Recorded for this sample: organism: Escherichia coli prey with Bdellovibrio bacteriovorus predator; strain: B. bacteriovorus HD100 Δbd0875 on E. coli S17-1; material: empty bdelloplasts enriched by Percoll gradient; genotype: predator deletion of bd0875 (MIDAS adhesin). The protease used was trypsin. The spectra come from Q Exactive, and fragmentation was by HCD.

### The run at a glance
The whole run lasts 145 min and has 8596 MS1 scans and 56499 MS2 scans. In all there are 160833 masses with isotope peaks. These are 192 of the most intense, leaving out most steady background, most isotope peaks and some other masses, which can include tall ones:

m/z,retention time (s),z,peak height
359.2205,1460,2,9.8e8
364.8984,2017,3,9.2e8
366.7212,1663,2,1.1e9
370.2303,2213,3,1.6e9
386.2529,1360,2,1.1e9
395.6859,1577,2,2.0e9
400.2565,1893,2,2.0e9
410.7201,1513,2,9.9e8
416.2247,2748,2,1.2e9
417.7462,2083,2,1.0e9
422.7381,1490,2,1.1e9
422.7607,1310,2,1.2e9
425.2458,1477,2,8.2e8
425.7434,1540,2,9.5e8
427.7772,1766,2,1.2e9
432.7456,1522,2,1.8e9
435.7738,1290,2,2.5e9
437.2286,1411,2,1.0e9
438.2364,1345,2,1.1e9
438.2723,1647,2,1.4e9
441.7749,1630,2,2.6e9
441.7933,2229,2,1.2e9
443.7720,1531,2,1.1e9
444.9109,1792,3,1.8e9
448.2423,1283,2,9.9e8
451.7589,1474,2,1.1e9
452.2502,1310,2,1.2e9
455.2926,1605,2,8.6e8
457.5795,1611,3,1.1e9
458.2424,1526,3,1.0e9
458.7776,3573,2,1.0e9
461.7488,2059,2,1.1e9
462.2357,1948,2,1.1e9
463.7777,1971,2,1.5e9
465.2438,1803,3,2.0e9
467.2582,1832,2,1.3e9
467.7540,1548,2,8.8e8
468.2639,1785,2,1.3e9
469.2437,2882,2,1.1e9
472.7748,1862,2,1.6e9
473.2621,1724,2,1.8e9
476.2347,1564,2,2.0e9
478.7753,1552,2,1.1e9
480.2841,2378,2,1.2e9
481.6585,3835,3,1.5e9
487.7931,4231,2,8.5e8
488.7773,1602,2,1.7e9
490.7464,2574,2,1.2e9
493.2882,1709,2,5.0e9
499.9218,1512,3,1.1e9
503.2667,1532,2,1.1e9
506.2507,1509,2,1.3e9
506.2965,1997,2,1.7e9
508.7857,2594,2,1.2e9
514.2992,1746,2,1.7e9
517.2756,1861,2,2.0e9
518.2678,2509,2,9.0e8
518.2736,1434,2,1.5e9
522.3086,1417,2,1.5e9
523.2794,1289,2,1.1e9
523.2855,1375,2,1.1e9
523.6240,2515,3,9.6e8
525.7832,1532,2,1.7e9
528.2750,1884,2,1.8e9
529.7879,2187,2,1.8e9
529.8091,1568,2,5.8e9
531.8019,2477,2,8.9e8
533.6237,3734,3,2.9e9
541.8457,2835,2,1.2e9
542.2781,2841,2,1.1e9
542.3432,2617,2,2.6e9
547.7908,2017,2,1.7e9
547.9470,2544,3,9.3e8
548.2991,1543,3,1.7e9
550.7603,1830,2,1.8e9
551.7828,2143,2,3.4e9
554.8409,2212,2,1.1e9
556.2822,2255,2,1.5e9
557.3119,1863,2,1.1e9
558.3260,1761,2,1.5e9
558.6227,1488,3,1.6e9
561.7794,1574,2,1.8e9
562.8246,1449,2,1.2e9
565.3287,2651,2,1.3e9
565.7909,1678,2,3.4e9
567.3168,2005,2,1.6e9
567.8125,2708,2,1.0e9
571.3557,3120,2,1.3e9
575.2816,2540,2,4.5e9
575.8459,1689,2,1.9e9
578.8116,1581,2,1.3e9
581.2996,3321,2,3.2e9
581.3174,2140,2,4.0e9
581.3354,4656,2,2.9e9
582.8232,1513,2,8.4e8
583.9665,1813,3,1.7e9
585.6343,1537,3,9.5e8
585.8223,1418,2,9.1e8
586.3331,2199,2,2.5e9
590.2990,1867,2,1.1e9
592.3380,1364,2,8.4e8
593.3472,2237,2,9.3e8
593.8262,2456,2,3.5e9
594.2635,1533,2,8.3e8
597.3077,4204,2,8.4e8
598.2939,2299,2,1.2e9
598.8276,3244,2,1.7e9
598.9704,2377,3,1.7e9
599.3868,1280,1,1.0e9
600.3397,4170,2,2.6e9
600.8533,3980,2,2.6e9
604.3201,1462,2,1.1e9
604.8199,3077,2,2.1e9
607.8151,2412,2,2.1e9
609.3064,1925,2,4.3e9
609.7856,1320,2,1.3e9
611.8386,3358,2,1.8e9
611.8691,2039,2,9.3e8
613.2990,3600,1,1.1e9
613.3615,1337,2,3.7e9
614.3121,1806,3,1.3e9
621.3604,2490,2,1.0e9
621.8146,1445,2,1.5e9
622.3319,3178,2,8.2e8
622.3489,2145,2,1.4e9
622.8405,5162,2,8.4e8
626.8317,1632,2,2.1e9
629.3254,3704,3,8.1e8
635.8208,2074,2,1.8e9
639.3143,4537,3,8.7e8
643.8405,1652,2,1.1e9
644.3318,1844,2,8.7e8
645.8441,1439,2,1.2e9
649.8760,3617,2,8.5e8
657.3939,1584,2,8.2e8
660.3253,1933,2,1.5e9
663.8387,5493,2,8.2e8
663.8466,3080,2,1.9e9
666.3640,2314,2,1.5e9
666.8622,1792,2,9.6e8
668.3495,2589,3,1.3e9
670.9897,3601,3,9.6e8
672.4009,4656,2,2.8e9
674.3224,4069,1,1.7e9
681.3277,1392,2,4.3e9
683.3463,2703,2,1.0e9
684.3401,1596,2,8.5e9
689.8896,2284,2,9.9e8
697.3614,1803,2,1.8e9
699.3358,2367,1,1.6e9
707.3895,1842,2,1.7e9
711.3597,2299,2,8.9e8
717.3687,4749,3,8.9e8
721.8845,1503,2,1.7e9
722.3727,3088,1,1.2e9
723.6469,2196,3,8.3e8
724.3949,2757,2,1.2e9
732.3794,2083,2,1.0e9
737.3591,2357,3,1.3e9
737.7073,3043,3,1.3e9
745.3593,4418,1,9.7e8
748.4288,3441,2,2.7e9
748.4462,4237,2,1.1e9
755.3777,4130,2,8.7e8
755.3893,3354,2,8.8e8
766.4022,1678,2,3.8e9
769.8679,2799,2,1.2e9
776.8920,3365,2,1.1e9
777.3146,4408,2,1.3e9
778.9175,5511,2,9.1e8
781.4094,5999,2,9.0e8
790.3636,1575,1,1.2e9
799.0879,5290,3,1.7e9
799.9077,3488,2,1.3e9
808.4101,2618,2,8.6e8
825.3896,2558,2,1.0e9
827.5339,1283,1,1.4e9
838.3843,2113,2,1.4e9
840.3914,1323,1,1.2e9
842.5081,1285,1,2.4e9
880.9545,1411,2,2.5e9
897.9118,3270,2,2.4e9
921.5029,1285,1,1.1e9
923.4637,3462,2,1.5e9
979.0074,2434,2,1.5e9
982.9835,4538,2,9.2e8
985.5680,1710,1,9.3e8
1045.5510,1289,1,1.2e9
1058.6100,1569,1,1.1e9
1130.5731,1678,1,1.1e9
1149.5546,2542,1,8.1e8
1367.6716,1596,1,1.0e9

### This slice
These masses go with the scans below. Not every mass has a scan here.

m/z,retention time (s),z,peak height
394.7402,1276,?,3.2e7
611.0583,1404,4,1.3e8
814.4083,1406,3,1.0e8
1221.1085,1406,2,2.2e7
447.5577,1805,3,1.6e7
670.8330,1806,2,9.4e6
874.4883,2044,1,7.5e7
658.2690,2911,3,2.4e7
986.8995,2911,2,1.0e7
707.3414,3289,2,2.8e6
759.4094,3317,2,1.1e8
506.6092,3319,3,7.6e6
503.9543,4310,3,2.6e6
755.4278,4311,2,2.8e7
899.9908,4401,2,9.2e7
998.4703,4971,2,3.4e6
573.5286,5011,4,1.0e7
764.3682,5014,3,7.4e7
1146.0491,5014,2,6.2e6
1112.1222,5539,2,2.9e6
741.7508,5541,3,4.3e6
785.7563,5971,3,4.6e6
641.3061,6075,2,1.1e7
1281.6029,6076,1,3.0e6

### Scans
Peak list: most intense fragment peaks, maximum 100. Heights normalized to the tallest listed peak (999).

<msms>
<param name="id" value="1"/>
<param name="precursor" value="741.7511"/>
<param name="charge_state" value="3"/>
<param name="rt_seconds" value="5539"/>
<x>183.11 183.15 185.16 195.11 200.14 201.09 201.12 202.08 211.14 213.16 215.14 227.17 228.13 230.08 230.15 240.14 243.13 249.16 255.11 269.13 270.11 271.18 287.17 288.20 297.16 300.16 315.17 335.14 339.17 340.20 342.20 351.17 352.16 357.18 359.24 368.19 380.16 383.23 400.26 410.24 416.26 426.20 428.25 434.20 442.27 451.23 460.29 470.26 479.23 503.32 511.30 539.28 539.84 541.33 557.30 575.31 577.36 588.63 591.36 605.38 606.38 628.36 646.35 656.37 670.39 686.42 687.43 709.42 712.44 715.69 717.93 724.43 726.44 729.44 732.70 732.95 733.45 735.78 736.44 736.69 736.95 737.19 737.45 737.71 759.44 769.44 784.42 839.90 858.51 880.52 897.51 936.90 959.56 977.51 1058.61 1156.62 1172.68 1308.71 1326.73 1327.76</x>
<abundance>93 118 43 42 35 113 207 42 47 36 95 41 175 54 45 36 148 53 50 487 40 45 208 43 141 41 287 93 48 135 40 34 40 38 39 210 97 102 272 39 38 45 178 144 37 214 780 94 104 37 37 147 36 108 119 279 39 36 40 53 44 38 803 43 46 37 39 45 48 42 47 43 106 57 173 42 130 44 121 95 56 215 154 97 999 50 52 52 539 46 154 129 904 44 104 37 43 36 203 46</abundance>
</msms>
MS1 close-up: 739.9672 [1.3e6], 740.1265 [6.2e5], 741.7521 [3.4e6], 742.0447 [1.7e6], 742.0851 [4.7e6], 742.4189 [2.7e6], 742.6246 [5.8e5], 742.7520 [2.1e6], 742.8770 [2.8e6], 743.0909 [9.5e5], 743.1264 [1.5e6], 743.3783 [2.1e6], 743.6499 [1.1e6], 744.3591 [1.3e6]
What each peak is:
ion	m/z
y2	288.20
y3	359.24
y4	460.29
y5	575.31
y6	646.35
y7	759.44
y8	858.51
y9	959.56
y10	1058.61
y13	1326.73
b2	201.12
b4	315.17
b5	428.25
b6	541.33
b9	897.51
y2-NH3	271.18
y4-H2O	442.27
y5-H2O	557.30
b2-H2O	183.11
b3-H2O	240.14
b4-H2O	297.16
b5-H2O	410.24
a3	230.15
a4	287.17
a5	400.26
internal VL-CO	185.16
internal VQ-CO	200.14
internal SGG	202.08
internal VL	213.16
internal LE-CO	215.14
internal IL	227.17
internal VQ	228.13
internal LE	243.13
internal PGN	269.13
internal LAD	300.16
internal EVQ-H2O	339.17
internal LEV	342.20
internal EVQ	357.18
internal PGNV	368.19
internal LEVQ	470.26
Likeliest peptide: LSGGILEVQPGNVTVLADTAIR
Reliability: 99%

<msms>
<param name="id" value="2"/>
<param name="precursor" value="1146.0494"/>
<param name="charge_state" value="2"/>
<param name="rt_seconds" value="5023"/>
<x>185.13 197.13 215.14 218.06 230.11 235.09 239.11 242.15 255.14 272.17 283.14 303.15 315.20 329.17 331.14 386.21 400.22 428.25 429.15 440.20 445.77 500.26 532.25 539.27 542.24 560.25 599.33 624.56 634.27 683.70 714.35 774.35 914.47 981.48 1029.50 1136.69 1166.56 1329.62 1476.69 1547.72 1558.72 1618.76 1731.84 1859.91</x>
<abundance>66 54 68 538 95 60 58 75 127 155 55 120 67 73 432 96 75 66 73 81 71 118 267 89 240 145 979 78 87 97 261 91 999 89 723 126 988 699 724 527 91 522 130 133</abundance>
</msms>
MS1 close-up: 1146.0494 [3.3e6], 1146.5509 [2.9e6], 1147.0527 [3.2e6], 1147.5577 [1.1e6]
What each peak is:
ion	m/z
y2	272.17
y3	386.21
y4	500.26
y5	599.33
y6	714.35
y8	914.47
y9	1029.50
y10	1166.56
y11	1329.62
y12	1476.69
y13	1547.72
y14	1618.76
y15	1731.84
y17	1859.91
b2	218.06
b3	331.14
b6	560.25
y2-NH3	255.14
b6-H2O	542.24
a3	303.15
a6	532.25
internal AL	185.13
internal IT-H2O	197.13
internal IT	215.14
internal TGA	230.11
internal GAL	242.15
Likeliest peptide: C(cam)GITGALAAFYHDSLDVNNPR
Reliability: 99%

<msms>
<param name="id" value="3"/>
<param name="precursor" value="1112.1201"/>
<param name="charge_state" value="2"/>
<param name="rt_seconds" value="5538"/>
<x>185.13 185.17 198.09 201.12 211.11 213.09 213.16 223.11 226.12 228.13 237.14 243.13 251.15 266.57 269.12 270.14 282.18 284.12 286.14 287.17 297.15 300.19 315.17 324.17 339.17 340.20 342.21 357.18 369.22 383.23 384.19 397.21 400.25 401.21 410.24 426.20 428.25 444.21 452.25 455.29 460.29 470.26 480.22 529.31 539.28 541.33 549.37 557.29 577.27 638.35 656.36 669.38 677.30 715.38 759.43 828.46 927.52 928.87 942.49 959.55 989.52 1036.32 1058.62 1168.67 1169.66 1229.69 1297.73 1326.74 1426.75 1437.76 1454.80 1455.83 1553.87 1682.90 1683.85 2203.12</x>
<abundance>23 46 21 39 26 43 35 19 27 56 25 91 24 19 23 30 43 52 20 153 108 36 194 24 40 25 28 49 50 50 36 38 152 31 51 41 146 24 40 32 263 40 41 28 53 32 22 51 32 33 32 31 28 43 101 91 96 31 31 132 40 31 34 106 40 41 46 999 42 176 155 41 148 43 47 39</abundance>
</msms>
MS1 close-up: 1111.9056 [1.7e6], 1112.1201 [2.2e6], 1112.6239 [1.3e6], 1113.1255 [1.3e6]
Same neutral mass as scan 1, in a different charge state and at about the same time. Recurring here: scan 1's b2, b4, b5, y4, y7, y9, y10 and y13.
What each peak is:
ion	m/z
y4	460.29
y7	759.43
y9	959.55
y10	1058.62
y12	1229.69
y13	1326.74
y14	1454.80
y15	1553.87
y16	1682.90
b2	201.12
b4	315.17
b5	428.25
b4-H2O	297.15
b5-H2O	410.24
a4	287.17
a5	400.25
internal LA	185.13
internal VL-CO	185.17
internal VL	213.16
internal QP	226.12
internal VQ	228.13
internal LE	243.13
internal PGN	269.12
internal VTV-H2O	282.18
internal VTV	300.19
internal EVQ-H2O	339.17
internal EVQ	357.18
internal LEVQ	470.26
Likeliest peptide: LSGGILEVQPGNVTVLADTAIR
Reliability: 99%

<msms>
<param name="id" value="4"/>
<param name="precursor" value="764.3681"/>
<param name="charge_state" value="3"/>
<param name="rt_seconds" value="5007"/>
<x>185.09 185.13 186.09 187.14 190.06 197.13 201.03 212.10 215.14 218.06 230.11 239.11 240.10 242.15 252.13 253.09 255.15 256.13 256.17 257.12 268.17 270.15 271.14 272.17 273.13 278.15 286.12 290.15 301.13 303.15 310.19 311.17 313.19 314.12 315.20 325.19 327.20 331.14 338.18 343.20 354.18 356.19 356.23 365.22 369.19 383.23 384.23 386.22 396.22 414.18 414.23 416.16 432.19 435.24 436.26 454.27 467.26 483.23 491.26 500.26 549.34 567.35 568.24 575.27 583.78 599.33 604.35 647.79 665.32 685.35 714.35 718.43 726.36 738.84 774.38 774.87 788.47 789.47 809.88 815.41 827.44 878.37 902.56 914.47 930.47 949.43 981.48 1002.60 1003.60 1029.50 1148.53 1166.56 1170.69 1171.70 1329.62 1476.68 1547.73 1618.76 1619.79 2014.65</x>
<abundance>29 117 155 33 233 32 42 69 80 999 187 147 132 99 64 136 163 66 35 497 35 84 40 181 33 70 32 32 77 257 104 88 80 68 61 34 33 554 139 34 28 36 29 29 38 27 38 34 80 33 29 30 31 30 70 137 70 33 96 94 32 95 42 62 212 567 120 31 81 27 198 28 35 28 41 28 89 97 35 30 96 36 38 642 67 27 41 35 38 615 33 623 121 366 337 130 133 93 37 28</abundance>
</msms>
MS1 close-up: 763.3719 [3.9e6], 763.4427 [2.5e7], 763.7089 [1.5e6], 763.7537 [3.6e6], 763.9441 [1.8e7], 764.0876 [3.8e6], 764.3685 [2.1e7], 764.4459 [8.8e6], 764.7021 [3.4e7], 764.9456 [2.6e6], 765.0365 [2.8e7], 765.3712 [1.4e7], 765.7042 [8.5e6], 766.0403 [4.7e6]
Same neutral mass as scan 2, at another charge and at about the same time. The peaks in common include scan 2's y6, y8, y9, y10, y11, y12, y13 and y14.
What each peak is:
ion	m/z
y2	272.17
y3	386.22
y4	500.26
y5	599.33
y6	714.35
y7	827.44
y8	914.47
y9	1029.50
y10	1166.56
y10²⁺	583.78
y11	1329.62
y11²⁺	665.32
y12	1476.68
y12²⁺	738.84
y13	1547.73
y13²⁺	774.38
y14	1618.76
y14²⁺	809.88
y17²⁺	930.47
b2	218.06
b3	331.14
b4	432.19
b9	815.41
y2-NH3	255.15
y3-NH3	369.19
y4-NH3	483.23
y10-NH3²⁺	575.27
b4-H2O	414.18
b8-H2O	726.36
a2	190.06
a3	303.15
internal AL	185.13
internal IT-CO	187.14
internal IT-H2O	197.13
internal NP	212.10
internal IT	215.14
internal TGA	230.11
internal GAL	242.15
internal HD	253.09
internal ALA	256.17
internal YH-CO	273.13
internal AAF	290.15
internal YH	301.13
internal GALA	313.19
internal ALAA	327.20
internal ITGA	343.20
internal YHD	416.16
Likeliest peptide: C(cam)GITGALAAFYHDSLDVNNPR
Reliability: 99%

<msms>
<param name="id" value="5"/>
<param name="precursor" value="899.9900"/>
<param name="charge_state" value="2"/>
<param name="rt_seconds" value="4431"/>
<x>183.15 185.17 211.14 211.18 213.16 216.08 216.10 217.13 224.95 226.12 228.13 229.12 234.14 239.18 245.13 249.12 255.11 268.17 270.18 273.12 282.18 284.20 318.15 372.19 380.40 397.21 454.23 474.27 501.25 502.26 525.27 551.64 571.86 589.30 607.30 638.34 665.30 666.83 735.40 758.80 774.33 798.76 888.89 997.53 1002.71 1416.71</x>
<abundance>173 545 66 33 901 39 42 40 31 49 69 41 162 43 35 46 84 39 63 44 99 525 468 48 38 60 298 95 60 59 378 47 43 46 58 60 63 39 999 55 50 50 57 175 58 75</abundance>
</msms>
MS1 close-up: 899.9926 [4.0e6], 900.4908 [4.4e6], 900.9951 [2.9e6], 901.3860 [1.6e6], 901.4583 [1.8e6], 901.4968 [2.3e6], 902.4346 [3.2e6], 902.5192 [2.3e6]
What each peak is:
ion	m/z
y2	234.14
y3	397.21
y4	454.23
y5	525.27
y6	638.34
y7	735.40
y9	997.53
y13	1416.71
b2	213.16
b3	284.20
a2	185.17
internal PI-CO	183.15
internal PI	211.14
internal NT	216.10
internal AVG	228.13
internal TF	249.12
internal GNT-H2O	255.11
internal VAV	270.18
internal GNT	273.12
internal PIA	282.18
internal VGNT	372.19
Likeliest peptide: LVAVGNTFVYPIAGYSK
Reliability: 99%

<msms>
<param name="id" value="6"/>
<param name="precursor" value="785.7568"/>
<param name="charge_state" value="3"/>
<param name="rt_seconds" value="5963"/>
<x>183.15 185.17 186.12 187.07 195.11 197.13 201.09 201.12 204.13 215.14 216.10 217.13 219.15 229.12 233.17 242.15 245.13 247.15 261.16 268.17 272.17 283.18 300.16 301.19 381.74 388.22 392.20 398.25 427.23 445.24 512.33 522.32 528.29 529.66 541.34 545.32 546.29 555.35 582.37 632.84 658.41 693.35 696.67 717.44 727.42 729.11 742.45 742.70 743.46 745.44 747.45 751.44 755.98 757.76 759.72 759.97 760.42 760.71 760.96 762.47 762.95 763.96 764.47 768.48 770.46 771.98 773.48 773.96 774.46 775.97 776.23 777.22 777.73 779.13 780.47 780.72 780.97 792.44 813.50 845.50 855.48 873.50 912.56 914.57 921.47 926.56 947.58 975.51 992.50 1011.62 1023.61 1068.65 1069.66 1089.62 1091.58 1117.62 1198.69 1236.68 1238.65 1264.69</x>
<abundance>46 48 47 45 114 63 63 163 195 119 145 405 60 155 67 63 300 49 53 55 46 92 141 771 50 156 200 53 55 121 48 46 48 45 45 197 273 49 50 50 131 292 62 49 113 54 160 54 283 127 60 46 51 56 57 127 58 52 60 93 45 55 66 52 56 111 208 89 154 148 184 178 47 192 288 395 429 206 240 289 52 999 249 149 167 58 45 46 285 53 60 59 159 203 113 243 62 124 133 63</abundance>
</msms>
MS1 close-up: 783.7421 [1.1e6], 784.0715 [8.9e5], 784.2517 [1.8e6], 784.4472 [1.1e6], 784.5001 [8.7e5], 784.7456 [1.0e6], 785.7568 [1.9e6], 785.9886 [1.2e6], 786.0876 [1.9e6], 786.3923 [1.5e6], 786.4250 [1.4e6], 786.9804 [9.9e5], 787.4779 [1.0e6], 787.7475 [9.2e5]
What each peak is:
ion	m/z
y2	204.13
y3	301.19
y4	388.22
y5	445.24
y6	546.29
y7	693.35
y8	792.44
y9	921.47
y10	992.50
y11	1091.58
y12	1238.65
b2	242.15
b3	398.25
b4	545.32
b5	658.41
b6	745.44
b7	873.50
b9	1117.62
b10	1264.69
b10²⁺	632.84
y2-H2O	186.12
y3-H2O	283.18
y5-H2O	427.23
b4-NH3	528.29
b6-H2O	727.42
b7-H2O	855.48
b17-H2O²⁺	975.51
a6	717.44
a7	845.50
a9	1089.62
a10	1236.68
internal VAE	300.16
internal PFF	392.20
Likeliest peptide: IQRFLSQPFFVAEVFTGSPGK
Reliability: 99%

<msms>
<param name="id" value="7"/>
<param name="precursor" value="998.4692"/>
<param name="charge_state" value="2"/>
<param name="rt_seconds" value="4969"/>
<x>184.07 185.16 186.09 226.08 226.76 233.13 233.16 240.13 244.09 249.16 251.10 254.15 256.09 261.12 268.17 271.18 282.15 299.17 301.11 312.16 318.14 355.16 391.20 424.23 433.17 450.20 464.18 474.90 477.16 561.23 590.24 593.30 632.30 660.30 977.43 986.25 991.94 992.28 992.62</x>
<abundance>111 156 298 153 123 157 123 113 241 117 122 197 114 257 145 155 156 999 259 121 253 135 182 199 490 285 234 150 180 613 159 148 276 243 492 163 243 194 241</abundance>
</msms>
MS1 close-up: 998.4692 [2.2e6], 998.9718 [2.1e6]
What each peak is:
ion	m/z
y2	261.12
y3	318.14
y6	660.30
y9	977.43
b2	186.09
b3	299.17
y2-NH3	244.09
y3-NH3	301.11
b3-NH3	282.15
a3	271.18
internal PYGDQ	561.23
Likeliest peptide: NALIDYDTLPYGDQVGNQ
Reliability: 90%

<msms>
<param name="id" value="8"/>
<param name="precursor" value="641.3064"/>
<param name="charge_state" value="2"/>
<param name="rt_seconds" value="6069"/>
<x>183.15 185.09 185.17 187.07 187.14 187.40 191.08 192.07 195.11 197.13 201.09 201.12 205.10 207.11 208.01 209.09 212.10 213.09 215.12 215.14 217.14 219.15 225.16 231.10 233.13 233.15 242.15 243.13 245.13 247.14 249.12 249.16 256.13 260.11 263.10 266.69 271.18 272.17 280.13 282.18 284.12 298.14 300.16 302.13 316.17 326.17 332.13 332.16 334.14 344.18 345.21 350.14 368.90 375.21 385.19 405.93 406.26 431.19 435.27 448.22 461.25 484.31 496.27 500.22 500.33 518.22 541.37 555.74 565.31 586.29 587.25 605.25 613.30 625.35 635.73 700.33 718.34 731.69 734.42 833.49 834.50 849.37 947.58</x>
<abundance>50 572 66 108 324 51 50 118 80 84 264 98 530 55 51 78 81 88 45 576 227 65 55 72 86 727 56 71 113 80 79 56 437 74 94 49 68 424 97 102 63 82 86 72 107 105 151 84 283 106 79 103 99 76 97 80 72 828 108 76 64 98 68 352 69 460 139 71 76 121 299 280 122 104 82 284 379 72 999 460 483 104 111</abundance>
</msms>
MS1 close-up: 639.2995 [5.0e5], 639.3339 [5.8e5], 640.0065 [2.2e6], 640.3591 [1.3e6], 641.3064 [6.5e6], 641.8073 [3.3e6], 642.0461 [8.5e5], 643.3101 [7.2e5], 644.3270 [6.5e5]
What each peak is:
ion	m/z
y2	233.15
b2	185.09
b3	256.13
b5	518.22
b6	605.25
b7	718.34
b8	849.37
y2-H2O	215.14
y3-H2O	344.18
b4-H2O	385.19
b5-H2O	500.22
b6-H2O	587.25
b7-H2O	700.33
internal AET-H2O	284.12
internal AET	302.13
internal PAF	316.17
internal MAE	332.13
internal SIM	332.16
internal AFD	334.14
internal FDS	350.14
internal PAFD	431.19
Likeliest peptide: SPAFDSIMAETL
Reliability: 99%

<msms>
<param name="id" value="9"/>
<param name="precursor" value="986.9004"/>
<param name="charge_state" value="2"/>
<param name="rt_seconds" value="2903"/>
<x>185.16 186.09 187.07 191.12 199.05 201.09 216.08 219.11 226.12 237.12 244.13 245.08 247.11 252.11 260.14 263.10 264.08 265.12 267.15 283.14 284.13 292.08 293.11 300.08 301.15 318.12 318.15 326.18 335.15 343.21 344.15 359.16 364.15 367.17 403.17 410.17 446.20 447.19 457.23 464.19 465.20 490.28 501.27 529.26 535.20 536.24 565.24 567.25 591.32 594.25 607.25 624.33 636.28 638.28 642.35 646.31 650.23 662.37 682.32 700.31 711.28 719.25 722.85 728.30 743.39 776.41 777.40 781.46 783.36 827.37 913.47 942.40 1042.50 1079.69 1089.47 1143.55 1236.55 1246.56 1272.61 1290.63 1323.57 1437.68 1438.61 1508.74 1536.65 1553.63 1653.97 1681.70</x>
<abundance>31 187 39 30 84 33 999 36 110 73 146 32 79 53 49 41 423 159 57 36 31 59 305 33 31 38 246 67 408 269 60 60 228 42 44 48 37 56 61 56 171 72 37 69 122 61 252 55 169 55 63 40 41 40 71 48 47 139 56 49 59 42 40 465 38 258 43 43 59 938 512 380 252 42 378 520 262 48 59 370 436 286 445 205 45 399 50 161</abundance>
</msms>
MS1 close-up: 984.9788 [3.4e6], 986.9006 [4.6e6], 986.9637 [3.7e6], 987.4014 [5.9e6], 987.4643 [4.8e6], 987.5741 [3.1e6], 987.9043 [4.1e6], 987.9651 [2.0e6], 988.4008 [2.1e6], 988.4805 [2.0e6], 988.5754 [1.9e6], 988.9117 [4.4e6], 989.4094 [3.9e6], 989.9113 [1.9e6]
What each peak is:
ion	m/z
y2	335.15
y3	464.19
y4	565.24
y5	728.30
y6	827.37
y7	942.40
y8	1089.47
y9	1236.55
y10	1323.57
y11	1438.61
y12	1553.63
y13	1681.70
b2	292.08
b4	535.20
b5	650.23
y5-NH3	711.28
y8-H2O²⁺	536.24
b6-H2O	719.25
a2	264.08
internal YT-CO	237.12
internal KD	244.13
internal YT-H2O	247.11
internal MK	260.14
internal FD	263.10
internal YT	265.12
internal KDD	359.16
Likeliest peptide: C(cam)MKDDSFFDVYTEC(cam)R
Reliability: 99%

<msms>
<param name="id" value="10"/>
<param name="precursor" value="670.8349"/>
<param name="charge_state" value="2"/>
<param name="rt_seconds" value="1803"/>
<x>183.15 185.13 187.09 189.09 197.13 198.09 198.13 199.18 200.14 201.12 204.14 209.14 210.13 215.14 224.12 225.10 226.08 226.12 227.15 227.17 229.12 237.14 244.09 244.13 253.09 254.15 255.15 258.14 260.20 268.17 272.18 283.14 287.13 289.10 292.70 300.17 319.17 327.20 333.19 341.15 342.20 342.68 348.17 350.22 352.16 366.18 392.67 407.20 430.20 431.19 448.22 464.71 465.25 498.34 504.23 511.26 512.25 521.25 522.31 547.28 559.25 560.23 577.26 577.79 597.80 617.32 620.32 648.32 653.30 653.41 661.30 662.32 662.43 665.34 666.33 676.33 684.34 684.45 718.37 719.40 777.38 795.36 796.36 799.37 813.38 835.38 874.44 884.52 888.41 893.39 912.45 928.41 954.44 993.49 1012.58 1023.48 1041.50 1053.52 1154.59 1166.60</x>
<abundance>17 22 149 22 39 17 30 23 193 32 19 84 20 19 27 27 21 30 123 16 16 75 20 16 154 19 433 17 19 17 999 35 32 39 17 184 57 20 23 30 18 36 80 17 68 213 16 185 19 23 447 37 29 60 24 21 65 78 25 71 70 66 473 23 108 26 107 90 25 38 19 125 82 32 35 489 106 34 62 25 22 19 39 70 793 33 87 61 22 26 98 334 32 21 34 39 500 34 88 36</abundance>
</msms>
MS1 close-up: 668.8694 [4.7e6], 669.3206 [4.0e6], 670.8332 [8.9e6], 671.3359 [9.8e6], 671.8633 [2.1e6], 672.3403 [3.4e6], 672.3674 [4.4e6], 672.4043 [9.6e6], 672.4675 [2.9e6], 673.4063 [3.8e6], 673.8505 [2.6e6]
What each peak is:
ion	m/z
y4	448.22
y5	577.26
y6	676.33
y7	813.38
y7²⁺	407.20
y8	928.41
y8²⁺	464.71
y9	1041.50
y9²⁺	521.25
y10	1154.59
y10²⁺	577.79
b2	300.17
b5	665.34
y2-NH3	287.13
y4-H2O	430.20
y4-NH3	431.19
y5-H2O	559.25
y5-NH3	560.23
y7-NH3	796.36
y9-H2O	1023.48
y9-H2O²⁺	512.25
a2	272.18
prec-NH3²⁺	662.32
internal IL-CO	199.18
internal LD-CO	201.12
internal HV-CO	209.14
internal DH-CO	225.10
internal IL	227.17
internal LD	229.12
internal HV	237.14
internal DH	253.09
internal ILD	342.20
internal DHV	352.16
internal LDH	366.18
Likeliest peptide: WILDHVEGSRE
Reliability: 99%

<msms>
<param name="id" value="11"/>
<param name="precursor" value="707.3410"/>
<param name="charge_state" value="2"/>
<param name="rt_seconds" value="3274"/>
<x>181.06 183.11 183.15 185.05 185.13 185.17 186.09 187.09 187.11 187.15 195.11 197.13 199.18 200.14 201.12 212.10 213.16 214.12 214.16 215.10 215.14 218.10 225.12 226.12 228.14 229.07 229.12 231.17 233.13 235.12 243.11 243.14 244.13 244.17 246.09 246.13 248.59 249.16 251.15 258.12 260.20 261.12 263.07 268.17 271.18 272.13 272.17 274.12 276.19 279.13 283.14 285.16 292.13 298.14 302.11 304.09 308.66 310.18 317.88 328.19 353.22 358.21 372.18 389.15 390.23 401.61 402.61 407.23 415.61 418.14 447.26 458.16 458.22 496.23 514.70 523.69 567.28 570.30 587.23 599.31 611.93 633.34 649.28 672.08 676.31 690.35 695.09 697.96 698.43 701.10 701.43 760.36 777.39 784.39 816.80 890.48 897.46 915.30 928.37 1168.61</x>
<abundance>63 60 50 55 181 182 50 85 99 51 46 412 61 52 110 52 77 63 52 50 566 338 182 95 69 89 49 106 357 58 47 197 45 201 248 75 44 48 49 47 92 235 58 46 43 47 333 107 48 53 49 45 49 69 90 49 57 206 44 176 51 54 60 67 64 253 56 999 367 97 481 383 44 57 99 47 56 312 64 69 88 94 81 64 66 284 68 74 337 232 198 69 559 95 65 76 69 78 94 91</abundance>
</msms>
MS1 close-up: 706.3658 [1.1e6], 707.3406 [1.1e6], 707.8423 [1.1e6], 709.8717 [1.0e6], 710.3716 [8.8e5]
What each peak is:
ion	m/z
y2	310.18
y3	407.23
y4	570.30
y6	784.39
y10	1168.61
b2	246.09
b4	418.14
b2-NH3	229.07
a2	218.10
Likeliest peptide: NMGDVIDVYPYK
Reliability: 99%

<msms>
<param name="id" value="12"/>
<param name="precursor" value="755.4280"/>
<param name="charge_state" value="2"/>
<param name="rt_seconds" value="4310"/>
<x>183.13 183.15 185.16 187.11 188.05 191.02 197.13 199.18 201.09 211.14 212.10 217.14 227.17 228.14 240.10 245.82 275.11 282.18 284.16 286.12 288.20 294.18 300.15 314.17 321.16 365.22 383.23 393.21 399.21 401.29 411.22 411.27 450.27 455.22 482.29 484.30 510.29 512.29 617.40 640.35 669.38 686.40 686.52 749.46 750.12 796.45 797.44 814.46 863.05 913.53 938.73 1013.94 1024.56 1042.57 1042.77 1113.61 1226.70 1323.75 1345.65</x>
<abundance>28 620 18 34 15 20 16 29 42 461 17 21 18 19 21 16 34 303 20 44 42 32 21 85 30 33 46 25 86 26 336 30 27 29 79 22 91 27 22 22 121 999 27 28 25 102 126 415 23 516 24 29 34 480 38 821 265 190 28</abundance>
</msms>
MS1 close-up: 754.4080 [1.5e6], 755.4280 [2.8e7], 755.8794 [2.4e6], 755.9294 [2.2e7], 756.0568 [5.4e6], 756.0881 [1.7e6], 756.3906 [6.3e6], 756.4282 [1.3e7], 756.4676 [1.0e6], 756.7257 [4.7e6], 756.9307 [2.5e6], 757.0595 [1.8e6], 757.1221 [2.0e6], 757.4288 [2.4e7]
What each peak is:
ion	m/z
y2	288.20
y3	401.29
y6	686.40
y7	814.46
y8	913.53
y9	1042.57
y10	1113.61
y11	1226.70
y12	1323.75
b2	187.11
b3	284.16
y6-NH3	669.38
y7-NH3	797.44
y9-H2O	1024.56
b5-H2O	450.27
internal PL-CO	183.15
internal VP	197.13
internal LL-CO	199.18
internal AE	201.09
internal PL	211.14
internal LL	227.17
internal VQ	228.14
internal PLA	282.18
internal PGM	286.12
internal AEV	300.15
internal LAE	314.17
internal PGML	399.21
internal PLAE	411.22
internal PLAEV	510.29
internal PGMLL	512.29
Likeliest peptide: SVPLAEVQPGMLLR
Reliability: 99%

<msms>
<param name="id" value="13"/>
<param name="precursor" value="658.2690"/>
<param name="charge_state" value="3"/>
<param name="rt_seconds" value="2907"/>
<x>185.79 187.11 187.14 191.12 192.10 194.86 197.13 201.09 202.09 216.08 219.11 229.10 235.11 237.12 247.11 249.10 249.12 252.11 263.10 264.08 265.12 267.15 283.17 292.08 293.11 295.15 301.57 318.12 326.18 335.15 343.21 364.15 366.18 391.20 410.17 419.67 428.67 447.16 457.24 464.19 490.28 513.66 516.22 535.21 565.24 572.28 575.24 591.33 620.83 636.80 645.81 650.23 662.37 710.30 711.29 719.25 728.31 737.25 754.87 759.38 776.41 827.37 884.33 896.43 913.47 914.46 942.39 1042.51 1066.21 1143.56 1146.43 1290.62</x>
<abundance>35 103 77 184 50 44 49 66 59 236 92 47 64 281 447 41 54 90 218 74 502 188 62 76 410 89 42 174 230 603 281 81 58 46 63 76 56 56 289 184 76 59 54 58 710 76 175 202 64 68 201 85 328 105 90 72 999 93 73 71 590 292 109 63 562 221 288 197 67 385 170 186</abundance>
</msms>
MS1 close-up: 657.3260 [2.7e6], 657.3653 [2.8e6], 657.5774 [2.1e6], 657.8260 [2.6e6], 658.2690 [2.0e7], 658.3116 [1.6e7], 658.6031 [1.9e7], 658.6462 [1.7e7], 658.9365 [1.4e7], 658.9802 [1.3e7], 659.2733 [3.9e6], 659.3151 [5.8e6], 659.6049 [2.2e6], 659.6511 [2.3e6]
Same neutral mass as scan 9, in a different charge state and at about the same time. Recurring here: scan 9's b4, b5, y2, y3, y4, y5, y6 and y7.
What each peak is:
ion	m/z
y2	335.15
y3	464.19
y4	565.24
y5	728.31
y6	827.37
y7	942.39
b2	292.08
b4	535.21
b5	650.23
b6	737.25
b7	884.33
b9	1146.43
y2-NH3	318.12
y3-NH3	447.16
y5-H2O	710.30
y5-NH3	711.29
b6-H2O	719.25
a2	264.08
internal FFD	410.17
Likeliest peptide: C(cam)MKDDSFFDVYTEC(cam)R
Reliability: 99%

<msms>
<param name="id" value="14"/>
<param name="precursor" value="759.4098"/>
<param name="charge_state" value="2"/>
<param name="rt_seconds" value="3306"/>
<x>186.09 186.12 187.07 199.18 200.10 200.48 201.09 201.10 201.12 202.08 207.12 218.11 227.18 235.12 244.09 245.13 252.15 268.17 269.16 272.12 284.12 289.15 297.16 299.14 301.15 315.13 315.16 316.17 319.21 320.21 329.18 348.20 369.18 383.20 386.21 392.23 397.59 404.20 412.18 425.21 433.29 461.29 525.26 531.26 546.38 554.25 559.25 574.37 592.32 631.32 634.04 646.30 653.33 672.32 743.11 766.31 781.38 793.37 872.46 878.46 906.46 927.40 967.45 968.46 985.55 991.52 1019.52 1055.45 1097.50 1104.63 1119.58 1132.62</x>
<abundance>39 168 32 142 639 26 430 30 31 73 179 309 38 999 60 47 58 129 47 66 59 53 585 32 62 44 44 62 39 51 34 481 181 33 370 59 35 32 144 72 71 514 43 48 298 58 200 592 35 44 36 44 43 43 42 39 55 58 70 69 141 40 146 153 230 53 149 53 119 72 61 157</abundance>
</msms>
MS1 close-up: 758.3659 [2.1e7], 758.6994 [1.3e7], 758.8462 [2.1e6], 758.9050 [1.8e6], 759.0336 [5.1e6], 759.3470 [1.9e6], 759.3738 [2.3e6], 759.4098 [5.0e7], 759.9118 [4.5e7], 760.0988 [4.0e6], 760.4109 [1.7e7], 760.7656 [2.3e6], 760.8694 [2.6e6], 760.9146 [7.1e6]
What each peak is:
ion	m/z
y2	218.11
y3	289.15
y4	386.21
b2	227.18
b4	461.29
b5	574.37
b9	985.55
b10	1132.62
y2-H2O	200.10
y2-NH3	201.09
y3-NH3	272.12
y4-NH3	369.18
a2	199.18
a4	433.29
a5	546.38
a10	1104.63
internal PAD	284.12
internal PAQ	297.16
internal ADQ	315.13
internal FPA	316.17
internal LPH	348.20
internal PADQ	412.18
internal PADQF	559.25
internal PHIPAD	631.32
Likeliest peptide: LLPHIPADQFPAQA
Reliability: 99%

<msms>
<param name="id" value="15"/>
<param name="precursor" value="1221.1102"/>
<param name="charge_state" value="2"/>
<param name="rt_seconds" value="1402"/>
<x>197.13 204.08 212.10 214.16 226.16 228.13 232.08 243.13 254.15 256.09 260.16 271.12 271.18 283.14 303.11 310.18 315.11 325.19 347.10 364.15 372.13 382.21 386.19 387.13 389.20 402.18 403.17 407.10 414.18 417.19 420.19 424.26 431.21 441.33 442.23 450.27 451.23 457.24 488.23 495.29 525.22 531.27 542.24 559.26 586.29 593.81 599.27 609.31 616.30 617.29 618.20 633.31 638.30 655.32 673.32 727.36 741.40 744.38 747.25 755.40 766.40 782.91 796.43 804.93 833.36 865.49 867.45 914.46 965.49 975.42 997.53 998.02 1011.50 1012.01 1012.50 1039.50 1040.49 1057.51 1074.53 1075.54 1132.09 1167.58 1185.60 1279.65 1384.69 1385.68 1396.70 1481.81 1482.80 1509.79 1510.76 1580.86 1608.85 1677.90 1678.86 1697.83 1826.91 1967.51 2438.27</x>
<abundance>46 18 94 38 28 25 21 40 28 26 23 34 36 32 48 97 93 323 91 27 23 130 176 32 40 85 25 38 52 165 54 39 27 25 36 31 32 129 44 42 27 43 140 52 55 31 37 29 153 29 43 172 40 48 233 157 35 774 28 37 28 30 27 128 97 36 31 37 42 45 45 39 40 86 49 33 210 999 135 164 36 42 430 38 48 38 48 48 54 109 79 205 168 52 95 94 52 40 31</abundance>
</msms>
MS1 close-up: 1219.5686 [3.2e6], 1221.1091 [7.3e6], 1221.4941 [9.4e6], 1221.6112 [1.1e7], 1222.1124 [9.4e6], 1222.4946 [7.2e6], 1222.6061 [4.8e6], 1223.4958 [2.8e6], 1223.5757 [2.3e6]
What each peak is:
ion	m/z
y3	420.19
y7	833.36
y12	1384.69
y15	1697.83
b3	417.19
b4	488.23
b5	559.26
b7	744.38
b10	1057.51
b11	1185.60
b13	1396.70
b14	1509.79
b14²⁺	755.40
b15	1608.85
b15²⁺	804.93
b20²⁺	1075.54
b21²⁺	1132.09
y3-H2O	402.18
b2-NH3	271.12
b5-NH3	542.24
b7-NH3	727.36
b10-H2O	1039.50
b10-NH3	1040.49
b11-H2O	1167.58
b12-NH3²⁺	633.31
a2	260.16
a3	389.20
a5	531.27
a15	1580.86
internal PV	197.13
internal PN	212.10
internal KP	226.16
internal NL	228.13
internal GPV	254.15
internal C(cam)GP	315.11
internal PNL	325.19
internal GPVQ	382.21
internal VC(cam)GP	414.18
internal PNLV	424.26
internal KPTD	442.23
Likeliest peptide: RMEAAGKPTDKPNLVC(cam)GPVQIC(cam)
Reliability: 99%

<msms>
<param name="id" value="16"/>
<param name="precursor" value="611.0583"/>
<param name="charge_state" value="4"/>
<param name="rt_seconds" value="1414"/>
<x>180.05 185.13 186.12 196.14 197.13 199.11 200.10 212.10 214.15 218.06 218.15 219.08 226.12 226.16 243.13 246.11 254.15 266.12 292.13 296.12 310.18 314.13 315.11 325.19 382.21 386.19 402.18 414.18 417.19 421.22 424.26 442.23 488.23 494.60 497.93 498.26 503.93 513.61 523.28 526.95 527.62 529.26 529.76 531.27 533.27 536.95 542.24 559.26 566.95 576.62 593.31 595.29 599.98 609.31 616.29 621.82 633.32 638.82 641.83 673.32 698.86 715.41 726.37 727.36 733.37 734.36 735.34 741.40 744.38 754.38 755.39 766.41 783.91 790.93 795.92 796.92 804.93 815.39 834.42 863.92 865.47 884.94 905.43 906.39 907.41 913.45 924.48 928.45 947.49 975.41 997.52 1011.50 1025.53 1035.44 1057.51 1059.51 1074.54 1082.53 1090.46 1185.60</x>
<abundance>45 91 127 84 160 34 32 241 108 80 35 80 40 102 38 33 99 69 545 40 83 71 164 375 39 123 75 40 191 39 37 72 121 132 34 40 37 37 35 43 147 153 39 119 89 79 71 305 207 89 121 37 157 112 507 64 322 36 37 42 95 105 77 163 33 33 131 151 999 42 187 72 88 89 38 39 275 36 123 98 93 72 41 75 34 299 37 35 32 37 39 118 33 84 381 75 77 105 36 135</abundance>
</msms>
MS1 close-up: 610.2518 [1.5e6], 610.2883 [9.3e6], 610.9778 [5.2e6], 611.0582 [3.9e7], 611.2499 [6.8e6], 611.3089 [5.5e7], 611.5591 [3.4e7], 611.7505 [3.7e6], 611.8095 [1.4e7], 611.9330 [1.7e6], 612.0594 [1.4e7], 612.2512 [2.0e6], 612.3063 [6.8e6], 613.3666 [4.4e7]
The same neutral mass as scan 15, at another charge and at about the same time. Recurring here: that scan's b3, b4, b5, b7, b10, b11, b14²⁺ and b15²⁺.
What each peak is:
ion	m/z
y2	292.13
y6	673.32
b3	417.19
b4	488.23
b5	559.26
b6	616.29
b7	744.38
b8²⁺	421.22
b10	1057.51
b10²⁺	529.26
b11	1185.60
b11²⁺	593.31
b12²⁺	641.83
b13²⁺	698.86
b14²⁺	755.39
b14³⁺	503.93
b15²⁺	804.93
b15³⁺	536.95
b16²⁺	884.94
b17²⁺	913.45
b17³⁺	609.31
b19²⁺	1011.50
y3-H2O	402.18
b5-NH3	542.24
b7-H2O	726.37
b7-NH3	727.36
b9-H2O	924.48
b12-NH3²⁺	633.32
b15-H2O²⁺	795.92
a5	531.27
internal GK	186.12
internal PV	197.13
internal PT	199.11
internal AAG	200.10
internal PN	212.10
internal C(cam)G	218.06
internal KP	226.16
internal GPV	254.15
internal PTD-H2O	296.12
internal PTD	314.13
internal C(cam)GP	315.11
internal PNL	325.19
internal GPVQ	382.21
internal VC(cam)GP	414.18
internal KPTD	442.23
Likeliest peptide: RMEAAGKPTDKPNLVC(cam)GPVQIC(cam)
Reliability: 99%

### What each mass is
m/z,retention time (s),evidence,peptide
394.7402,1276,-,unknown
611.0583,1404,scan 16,RMEAAGKPTDKPNLVC(cam)GPVQIC(cam)
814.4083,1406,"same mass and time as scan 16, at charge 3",RMEAAGKPTDKPNLVC(cam)GPVQIC(cam)
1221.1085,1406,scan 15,RMEAAGKPTDKPNLVC(cam)GPVQIC(cam)
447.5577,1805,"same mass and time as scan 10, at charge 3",WILDHVEGSRE
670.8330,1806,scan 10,WILDHVEGSRE
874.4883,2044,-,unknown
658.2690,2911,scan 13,C(cam)MKDDSFFDVYTEC(cam)R
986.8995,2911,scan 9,C(cam)MKDDSFFDVYTEC(cam)R
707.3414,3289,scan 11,NMGDVIDVYPYK
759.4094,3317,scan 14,LLPHIPADQFPAQA
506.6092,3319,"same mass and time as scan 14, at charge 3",LLPHIPADQFPAQA
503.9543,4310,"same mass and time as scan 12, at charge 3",SVPLAEVQPGMLLR
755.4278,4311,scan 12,SVPLAEVQPGMLLR
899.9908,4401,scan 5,LVAVGNTFVYPIAGYSK
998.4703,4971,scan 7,NALIDYDTLPYGDQVGNQ
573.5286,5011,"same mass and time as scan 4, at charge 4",C(cam)GITGALAAFYHDSLDVNNPR
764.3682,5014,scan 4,C(cam)GITGALAAFYHDSLDVNNPR
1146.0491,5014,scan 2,C(cam)GITGALAAFYHDSLDVNNPR
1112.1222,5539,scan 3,LSGGILEVQPGNVTVLADTAIR
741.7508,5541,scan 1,LSGGILEVQPGNVTVLADTAIR
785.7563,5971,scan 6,IQRFLSQPFFVAEVFTGSPGK
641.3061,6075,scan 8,SPAFDSIMAETL
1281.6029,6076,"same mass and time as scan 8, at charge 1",SPAFDSIMAETL